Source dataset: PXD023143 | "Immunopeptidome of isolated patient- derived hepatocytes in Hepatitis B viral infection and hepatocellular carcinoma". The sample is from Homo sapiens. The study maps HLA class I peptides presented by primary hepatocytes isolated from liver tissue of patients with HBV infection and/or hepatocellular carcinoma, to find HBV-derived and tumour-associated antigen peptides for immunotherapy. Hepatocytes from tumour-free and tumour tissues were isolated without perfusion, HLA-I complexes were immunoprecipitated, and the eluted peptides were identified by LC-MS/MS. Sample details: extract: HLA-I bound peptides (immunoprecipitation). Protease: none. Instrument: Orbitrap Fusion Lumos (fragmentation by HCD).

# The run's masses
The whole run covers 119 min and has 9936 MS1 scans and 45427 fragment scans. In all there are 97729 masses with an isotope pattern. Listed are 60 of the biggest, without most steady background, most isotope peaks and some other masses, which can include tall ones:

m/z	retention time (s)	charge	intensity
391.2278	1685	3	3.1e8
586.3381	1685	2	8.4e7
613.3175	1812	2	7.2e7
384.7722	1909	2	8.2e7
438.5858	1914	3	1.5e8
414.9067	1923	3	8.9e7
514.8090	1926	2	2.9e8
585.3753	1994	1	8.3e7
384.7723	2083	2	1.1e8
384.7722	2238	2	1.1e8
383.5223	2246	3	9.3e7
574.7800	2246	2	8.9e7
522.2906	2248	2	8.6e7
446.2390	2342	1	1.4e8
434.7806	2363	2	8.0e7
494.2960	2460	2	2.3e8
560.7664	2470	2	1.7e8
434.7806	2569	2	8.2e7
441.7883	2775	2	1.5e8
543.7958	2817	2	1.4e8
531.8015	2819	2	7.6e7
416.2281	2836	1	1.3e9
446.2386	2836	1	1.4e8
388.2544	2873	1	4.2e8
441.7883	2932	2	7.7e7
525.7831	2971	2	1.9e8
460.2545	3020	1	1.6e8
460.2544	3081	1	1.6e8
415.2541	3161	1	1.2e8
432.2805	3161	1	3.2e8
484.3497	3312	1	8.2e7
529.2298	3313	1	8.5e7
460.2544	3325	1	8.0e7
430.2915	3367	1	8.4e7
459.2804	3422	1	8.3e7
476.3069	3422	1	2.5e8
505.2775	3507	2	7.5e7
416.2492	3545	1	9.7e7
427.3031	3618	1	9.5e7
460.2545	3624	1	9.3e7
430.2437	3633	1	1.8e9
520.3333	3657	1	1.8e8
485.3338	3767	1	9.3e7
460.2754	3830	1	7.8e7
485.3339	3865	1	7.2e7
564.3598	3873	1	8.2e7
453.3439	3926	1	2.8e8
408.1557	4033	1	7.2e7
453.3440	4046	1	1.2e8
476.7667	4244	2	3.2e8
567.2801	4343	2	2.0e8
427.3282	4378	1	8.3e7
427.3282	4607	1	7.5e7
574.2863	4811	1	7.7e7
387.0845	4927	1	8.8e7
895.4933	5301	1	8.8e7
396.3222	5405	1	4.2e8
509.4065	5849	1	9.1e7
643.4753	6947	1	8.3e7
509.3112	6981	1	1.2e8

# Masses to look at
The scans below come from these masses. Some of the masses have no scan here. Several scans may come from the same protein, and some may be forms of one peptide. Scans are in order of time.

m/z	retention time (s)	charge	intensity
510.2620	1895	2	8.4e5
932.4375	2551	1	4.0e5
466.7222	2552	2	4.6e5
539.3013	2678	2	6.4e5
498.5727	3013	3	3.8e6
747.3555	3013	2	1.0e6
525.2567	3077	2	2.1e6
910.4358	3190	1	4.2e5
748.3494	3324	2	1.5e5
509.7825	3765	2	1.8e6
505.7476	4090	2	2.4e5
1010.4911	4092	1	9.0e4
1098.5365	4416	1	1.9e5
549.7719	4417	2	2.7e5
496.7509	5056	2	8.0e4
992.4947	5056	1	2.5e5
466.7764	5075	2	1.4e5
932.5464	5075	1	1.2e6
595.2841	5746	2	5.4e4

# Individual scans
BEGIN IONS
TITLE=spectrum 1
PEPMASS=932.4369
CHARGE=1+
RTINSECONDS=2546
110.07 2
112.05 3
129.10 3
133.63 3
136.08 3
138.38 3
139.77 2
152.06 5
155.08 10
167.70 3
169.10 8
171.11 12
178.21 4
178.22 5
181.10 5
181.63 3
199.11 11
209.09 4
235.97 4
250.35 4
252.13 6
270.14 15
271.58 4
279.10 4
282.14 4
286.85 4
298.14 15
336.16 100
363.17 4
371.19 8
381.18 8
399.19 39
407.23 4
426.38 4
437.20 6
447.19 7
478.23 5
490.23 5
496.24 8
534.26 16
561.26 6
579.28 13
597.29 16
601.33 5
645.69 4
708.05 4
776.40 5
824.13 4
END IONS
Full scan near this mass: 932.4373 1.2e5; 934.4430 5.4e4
Ions assigned: y3 +PGY 336.16; y4 +T 437.20; y5 +P 534.26; b2 +TP 199.11; b3 +A 270.14; b4 +E 399.19; b5 +P 496.24; b6 +T 597.29; b4-H2O 381.18; b5-H2O 478.23; b6-H2O 579.28; a2 171.11; a4 371.19; internal-PG 155.08; internal-PA 169.10; internal-PAE 298.14; imm Y 136.08
Suggested sequence: TPAEPTPGY [high, 99%]

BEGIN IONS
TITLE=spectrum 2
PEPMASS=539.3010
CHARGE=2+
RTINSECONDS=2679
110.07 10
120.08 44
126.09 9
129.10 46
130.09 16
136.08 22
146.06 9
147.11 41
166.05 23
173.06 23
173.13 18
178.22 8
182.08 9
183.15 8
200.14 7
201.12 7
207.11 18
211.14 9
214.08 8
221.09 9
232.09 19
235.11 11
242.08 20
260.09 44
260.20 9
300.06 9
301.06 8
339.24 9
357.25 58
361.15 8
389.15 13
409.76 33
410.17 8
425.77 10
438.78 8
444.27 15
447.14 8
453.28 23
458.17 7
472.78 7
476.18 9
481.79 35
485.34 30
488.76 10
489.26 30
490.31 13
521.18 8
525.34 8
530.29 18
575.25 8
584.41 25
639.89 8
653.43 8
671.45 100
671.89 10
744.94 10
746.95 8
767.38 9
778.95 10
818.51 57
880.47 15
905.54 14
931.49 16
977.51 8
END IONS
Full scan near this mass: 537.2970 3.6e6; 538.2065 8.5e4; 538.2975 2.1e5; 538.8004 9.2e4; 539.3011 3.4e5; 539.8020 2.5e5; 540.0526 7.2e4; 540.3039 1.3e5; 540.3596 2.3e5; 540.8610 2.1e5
Ions assigned: y1 +K 147.11; y2 +L 260.20; y3 +P 357.25; y4 +K 485.34; y5 +V 584.41; y6 +S 671.45; y7 +F 818.51; y7++ 409.76; y8 +S 905.54; y8++ 453.28; y9++ +G 481.79; b2 +DG 173.06; b3 +S 260.09; b9 931.49; y1-H2O 129.10; y1-NH3 130.09; y3-H2O 339.24; y6-H2O 653.43; y8-H2O++ 444.27; y9-H2O++ 472.78; b3-H2O 242.08; b4-H2O 389.15; b5-H2O 476.18; b6-H2O 575.25; a3 232.09; parent-H2O++ 530.29; internal-PL-CO 183.15; internal-SF-CO 207.11; internal-PL 211.14; internal-SF 235.11; imm F 120.08
Suggested sequence: DGSFSVKPLK [high, 99%]

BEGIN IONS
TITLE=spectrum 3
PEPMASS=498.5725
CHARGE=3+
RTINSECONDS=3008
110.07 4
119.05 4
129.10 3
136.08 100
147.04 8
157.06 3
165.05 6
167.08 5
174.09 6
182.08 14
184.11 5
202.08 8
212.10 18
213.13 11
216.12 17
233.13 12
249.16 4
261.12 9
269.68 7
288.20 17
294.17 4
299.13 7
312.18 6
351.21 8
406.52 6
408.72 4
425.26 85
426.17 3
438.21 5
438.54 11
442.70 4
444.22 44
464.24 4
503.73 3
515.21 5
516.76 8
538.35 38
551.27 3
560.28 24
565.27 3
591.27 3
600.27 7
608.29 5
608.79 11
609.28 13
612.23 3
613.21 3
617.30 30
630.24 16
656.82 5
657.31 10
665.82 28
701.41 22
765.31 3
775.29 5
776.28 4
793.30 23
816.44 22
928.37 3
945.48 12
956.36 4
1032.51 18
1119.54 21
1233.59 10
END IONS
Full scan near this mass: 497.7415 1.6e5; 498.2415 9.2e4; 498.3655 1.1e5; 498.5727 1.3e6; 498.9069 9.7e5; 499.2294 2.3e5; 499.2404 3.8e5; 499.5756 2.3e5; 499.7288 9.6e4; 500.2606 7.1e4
Ions assigned: y2 +RI 288.20; y3 +H 425.26; y3++ 213.13; y4 +I 538.35; y4++ 269.68; y5 +Y 701.41; y5++ 351.21; y6 +D 816.44; y6++ 408.72; y7 +E 945.48; y8 +S 1032.51; y8++ 516.76; y9 +S 1119.54; y9++ 560.28; y10 +N 1233.59; y10++ 617.30; y11++ +P 665.82; y11+++ 444.22; b2 +YP 261.12; b7 793.30; b8 +Y 956.36; y7-H2O++ 464.24; y9-H2O++ 551.27; y10-H2O++ 608.29; y10-NH3++ 608.79; y11-H2O++ 656.82; y11-NH3++ 657.31; b7-H2O 775.29; b7-NH3 776.28; a2 233.13; a7 765.31; a8 928.37; internal-NS-CO 174.09; internal-PN-CO 184.11; internal-NS 202.08; internal-PN 212.10; internal-HR 294.17; internal-PNS 299.13; internal-PNSSE 515.21; internal-PNSSED 630.24; imm H 110.07; imm Y 136.08; y10-NH3++ M+1 609.28
Suggested sequence: YPNSSEDYIHRI [high, 99%]

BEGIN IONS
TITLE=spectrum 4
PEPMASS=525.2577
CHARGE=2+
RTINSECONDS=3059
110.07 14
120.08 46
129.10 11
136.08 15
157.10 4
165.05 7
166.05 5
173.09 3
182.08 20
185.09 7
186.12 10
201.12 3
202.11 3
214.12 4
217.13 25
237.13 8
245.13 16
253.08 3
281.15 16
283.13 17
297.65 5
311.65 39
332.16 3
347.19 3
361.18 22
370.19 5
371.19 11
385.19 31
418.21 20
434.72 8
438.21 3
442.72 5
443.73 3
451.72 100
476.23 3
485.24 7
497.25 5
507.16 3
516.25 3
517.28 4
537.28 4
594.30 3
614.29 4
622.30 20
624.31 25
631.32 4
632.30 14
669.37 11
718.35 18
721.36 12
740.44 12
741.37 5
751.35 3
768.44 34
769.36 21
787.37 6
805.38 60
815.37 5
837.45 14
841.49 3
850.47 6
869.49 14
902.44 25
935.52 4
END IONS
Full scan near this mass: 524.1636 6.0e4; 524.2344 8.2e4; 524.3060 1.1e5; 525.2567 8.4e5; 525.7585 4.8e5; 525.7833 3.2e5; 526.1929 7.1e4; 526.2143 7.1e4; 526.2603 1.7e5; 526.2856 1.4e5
Ions assigned: y1 +Y 182.08; y2 +V 281.15; y3 +H 418.21; y4 +V 517.28; y5 +N 631.32; y6 +S 718.35; y7 +S 805.38; y8 +P 902.44; y8++ 451.72; b2 +FP 245.13; b3 +S 332.16; b6 +SNV 632.30; b7 +H 769.36; b7++ 385.19; b8++ +V 434.72; y7-H2O 787.37; y8-H2O++ 442.72; b6-H2O 614.29; b7-H2O 751.35; a2 217.13; a7 741.37; parent-H2O++ 516.25; internal-PS-CO 157.10; internal-PS 185.09; internal-NV-CO 186.12; internal-NV 214.12; internal-VH 237.13; internal-SNVH 438.21; internal-PSSNV 485.24; internal-PSSNVH 622.30; imm H 110.07; imm F 120.08; imm Y 136.08
Suggested sequence: FPSSNVHVY [high, 99%]

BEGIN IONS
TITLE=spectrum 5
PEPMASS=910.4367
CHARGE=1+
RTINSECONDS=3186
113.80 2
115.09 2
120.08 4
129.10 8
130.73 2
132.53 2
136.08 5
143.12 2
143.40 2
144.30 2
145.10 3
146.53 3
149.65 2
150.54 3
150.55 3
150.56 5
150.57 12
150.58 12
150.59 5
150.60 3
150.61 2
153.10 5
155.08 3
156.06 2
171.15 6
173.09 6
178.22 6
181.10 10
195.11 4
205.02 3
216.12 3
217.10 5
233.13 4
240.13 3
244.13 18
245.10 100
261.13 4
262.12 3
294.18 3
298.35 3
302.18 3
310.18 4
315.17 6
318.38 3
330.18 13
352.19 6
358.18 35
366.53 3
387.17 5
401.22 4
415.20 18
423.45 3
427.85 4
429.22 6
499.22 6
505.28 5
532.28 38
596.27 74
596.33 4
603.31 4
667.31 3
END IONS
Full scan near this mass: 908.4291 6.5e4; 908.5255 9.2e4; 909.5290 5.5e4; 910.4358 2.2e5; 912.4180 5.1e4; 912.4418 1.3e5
Ions assigned: y3 +IGY 352.19; y4 +M(+15.99) 499.22; y5 +P 596.27; y6 +A 667.31; b2 +TA 173.09; b3 +A 244.13; b4 +A 315.17; y5-CH4SO 532.28; y6-CH4SO 603.31; a2 145.10; internal-AAP 240.13; internal-PM(+15.99)I 358.18; internal-AAPM(+15.99) 387.17; internal-PM(+15.99)IG 415.20; internal-APM(+15.99)I 429.22; imm Y 136.08
Suggested sequence: TAAAPM(+15.99)IGY [high, 99%]

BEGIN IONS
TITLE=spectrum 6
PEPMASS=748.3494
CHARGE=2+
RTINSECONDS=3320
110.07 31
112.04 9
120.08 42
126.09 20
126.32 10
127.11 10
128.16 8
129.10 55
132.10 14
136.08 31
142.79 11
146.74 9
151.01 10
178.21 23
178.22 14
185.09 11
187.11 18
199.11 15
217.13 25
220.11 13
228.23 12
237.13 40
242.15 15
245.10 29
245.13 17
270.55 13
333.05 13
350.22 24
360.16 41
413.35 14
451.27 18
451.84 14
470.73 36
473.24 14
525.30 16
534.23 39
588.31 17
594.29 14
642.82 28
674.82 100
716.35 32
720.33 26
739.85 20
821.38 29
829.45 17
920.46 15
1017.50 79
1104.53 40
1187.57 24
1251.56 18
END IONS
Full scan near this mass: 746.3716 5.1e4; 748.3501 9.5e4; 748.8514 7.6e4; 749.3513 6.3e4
Ions assigned: y5 534.23; y7 +SV 720.33; y8 +T 821.38; y9 +V 920.46; y10 +P 1017.50; y11 +S 1104.53; y12 +M(+15.99) 1251.56; y13++ +P 674.82; b2 +FP 245.13; y12-CH4SO 1187.57; y13-CH4SO++ 642.82; a2 217.13; parent-CH4SO++ 716.35; internal-SP 185.09; internal-SV 187.11; internal-VH 237.13; internal-PM(+15.99) 245.10; imm H 110.07; imm F 120.08; imm Y 136.08
Suggested sequence: FPM(+15.99)SPVTSVHGGTY [high, 99%]

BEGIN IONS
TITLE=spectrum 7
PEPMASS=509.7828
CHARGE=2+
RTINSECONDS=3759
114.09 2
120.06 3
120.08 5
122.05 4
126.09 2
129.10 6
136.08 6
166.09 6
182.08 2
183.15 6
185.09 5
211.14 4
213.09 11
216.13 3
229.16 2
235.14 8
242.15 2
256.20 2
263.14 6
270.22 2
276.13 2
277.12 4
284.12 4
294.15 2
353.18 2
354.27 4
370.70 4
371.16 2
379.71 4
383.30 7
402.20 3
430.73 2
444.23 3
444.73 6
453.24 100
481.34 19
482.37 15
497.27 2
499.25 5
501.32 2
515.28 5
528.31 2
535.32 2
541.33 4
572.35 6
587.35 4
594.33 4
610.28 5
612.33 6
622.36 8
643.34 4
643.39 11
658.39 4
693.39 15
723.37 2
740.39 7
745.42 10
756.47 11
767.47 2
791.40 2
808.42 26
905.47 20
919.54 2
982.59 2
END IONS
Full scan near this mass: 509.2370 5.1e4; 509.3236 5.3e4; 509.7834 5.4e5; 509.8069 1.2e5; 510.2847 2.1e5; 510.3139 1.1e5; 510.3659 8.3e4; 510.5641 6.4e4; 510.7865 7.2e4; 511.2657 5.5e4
Ions assigned: y1 +F 166.09; y2 +Q 294.15; y4 +KL 535.32; y5 +S 622.36; y6 +A 693.39; y7 +D 808.42; y8 +P 905.47; y8++ 453.24; b2 +IP 211.14; b6 612.33; y2-H2O 276.13; y2-NH3 277.12; y7-NH3 791.40; y8-H2O++ 444.23; y8-NH3++ 444.73; b6-H2O 594.33; a2 183.15; internal-PD-CO 185.09; internal-PD 213.09; internal-SK 216.13; internal-LQ 242.15; internal-PDA 284.12; internal-PDAS 371.16; internal-DASK 402.20; internal-PDASK 499.25; imm F 120.08
Suggested sequence: IPDASKLQF [high, 99%]
Another precursor seems to contribute: VYLAAVNRL/2 at m/z 509.81, with b2 263.14; y4 501.32; y5 572.35; y6 643.39; y7 756.47; y8 919.54

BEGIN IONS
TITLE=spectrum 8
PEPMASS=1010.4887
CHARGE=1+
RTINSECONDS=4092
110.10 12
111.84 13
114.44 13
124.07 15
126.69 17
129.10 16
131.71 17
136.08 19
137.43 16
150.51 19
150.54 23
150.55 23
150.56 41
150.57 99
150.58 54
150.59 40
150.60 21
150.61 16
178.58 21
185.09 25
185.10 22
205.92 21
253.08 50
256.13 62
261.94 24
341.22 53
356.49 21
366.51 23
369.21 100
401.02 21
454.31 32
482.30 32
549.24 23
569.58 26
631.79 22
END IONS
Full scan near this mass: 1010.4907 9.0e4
Ions assigned: y2 +SM(+15.99) 253.08; b2 +SP 185.09; b3 +A 256.13; b4 +I 369.21; b5 +I 482.30; a4 341.22; a5 454.31
Suggested sequence: SPAIIFESM(+15.99) [high, 99%]

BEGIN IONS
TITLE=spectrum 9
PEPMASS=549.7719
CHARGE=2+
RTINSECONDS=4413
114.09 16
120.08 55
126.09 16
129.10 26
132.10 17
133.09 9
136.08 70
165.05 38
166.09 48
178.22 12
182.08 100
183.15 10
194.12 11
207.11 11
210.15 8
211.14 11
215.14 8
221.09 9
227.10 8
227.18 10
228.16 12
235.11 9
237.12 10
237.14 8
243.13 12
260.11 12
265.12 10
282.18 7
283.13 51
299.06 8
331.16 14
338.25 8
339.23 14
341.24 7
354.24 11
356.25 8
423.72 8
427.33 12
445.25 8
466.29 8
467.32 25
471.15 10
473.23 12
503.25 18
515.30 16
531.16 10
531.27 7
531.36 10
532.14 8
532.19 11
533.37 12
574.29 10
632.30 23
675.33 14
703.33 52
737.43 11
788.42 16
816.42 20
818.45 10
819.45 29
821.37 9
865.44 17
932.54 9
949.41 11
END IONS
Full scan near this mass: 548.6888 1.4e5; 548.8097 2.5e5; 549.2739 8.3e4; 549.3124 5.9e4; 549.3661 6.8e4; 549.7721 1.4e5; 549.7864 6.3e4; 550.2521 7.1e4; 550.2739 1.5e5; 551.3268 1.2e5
Ions assigned: y1 +Y 182.08; y2 +T 283.13; b3 +APL 282.18; b4 +Y 445.25; b5 +E 574.29; b6 +E 703.33; b7 +I 816.42; y2-H2O 265.12; a6 675.33; a7 788.42; internal-EEIT 473.23; internal-PLYE 503.25; internal-PLYEE 632.30; imm Y 136.08
Suggested sequence: APLYEEITY [high, 99%]

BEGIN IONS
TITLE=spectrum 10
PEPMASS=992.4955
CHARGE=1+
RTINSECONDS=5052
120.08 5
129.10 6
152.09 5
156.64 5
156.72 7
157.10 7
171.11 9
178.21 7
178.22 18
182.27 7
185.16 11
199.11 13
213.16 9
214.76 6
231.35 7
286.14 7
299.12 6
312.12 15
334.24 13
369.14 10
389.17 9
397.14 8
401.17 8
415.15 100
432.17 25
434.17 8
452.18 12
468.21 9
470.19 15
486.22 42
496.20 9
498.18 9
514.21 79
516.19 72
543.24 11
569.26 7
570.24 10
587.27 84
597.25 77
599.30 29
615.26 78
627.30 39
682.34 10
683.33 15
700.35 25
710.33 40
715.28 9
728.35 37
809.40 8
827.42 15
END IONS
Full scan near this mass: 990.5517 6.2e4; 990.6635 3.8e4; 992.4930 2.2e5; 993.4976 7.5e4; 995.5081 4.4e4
Ions assigned: b4 401.17; b5 +D 516.19; b6 +V 615.26; b7 +L 728.35; b8 +V 827.42; b5-H2O 498.18; b6-H2O 597.25; b7-H2O 710.33; a6 587.27; a7 700.35; internal-IDG 286.14; imm F 120.08
Suggested sequence: DIDGDVLVF [fairly high, 95%]

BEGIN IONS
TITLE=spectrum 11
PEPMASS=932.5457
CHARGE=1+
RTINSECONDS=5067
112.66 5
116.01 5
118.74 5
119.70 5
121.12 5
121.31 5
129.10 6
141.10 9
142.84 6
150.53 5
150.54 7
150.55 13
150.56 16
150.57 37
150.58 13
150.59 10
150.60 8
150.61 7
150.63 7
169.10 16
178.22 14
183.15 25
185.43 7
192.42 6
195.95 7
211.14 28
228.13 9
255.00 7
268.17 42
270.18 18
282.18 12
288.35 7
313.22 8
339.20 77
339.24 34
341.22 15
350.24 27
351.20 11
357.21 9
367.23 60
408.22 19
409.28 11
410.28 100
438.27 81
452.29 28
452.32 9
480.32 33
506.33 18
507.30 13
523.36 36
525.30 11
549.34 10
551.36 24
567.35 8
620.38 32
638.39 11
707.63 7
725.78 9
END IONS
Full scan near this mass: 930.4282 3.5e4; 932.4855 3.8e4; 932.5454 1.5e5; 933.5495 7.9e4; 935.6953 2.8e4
Ions assigned: b2 +AP 169.10; b3 +I 282.18; b4 +G 339.20; b5 +V 438.27; b6 +I 551.36; b7 +S 638.39; b7-H2O 620.38; a2 141.10; a5 410.28; a6 523.36; internal-PIG 268.17; internal-IGV 270.18; internal-GVIS 357.21; internal-PIGV 367.23; internal-PIGVI 480.32; internal-PIGVIS 567.35
Suggested sequence: APIGVISLY [high, 99%]

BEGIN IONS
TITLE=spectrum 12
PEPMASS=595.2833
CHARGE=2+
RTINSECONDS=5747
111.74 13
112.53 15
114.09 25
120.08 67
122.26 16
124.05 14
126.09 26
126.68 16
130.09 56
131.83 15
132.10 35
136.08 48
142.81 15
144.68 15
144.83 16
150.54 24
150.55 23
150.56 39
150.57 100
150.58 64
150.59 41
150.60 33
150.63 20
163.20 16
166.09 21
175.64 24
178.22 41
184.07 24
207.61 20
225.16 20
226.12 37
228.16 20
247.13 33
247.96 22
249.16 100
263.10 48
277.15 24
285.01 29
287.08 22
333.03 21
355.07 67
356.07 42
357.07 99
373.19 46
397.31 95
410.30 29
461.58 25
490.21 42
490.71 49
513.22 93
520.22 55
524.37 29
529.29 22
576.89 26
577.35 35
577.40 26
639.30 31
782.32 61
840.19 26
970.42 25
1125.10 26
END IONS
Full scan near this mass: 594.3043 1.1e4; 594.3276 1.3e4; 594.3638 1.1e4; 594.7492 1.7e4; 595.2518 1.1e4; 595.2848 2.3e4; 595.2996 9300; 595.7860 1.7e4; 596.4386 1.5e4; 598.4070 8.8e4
Ions assigned: nothing assigned
Suggested sequence: unidentified

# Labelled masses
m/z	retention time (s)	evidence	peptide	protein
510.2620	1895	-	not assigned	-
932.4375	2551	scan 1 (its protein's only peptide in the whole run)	TPAEPTPGY	TSC2 (rests on one peptide)
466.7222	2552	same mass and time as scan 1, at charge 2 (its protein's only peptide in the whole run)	TPAEPTPGY	TSC2 (rests on one peptide)
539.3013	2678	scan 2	DGSFSVKPLK	MGRN1
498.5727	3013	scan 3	YPNSSEDYIHRI	DDX5
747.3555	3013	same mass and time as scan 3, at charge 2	YPNSSEDYIHRI	DDX5
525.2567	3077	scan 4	FPSSNVHVY	DNAJB12
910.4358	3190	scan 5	TAAAPM(+15.99)IGY	DDX5
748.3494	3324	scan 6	FPM(+15.99)SPVTSVHGGTY	LILRB4
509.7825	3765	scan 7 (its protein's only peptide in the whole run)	IPDASKLQF	DCTN3 (rests on one peptide)
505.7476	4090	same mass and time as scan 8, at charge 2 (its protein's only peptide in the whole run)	SPAIIFESM(+15.99)	MTF1 (rests on one peptide)
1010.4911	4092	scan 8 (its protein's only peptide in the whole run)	SPAIIFESM(+15.99)	MTF1 (rests on one peptide)
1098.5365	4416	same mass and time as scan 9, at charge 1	APLYEEITY	MGRN1
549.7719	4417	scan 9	APLYEEITY	MGRN1
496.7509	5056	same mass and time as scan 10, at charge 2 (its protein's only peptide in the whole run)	DIDGDVLVF	RHOBTB2 (rests on one peptide)
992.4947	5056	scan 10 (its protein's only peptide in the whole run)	DIDGDVLVF	RHOBTB2 (rests on one peptide)
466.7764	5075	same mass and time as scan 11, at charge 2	APIGVISLY	FAXDC2
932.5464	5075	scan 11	APIGVISLY	FAXDC2
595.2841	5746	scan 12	not assigned	-

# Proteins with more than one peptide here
- Scans 2 and 9: 2 peptides of E3 ubiquitin-protein ligase MGRN1 (MGRN1, O60291). These scans cover residues 229-238 and 408-416 of its 552 residues.
- Scans 3 and 5: 2 peptides of Probable ATP-dependent RNA helicase DDX5 (DDX5, P17844). These scans cover residues 418-429 and 598-606 of its 614 residues.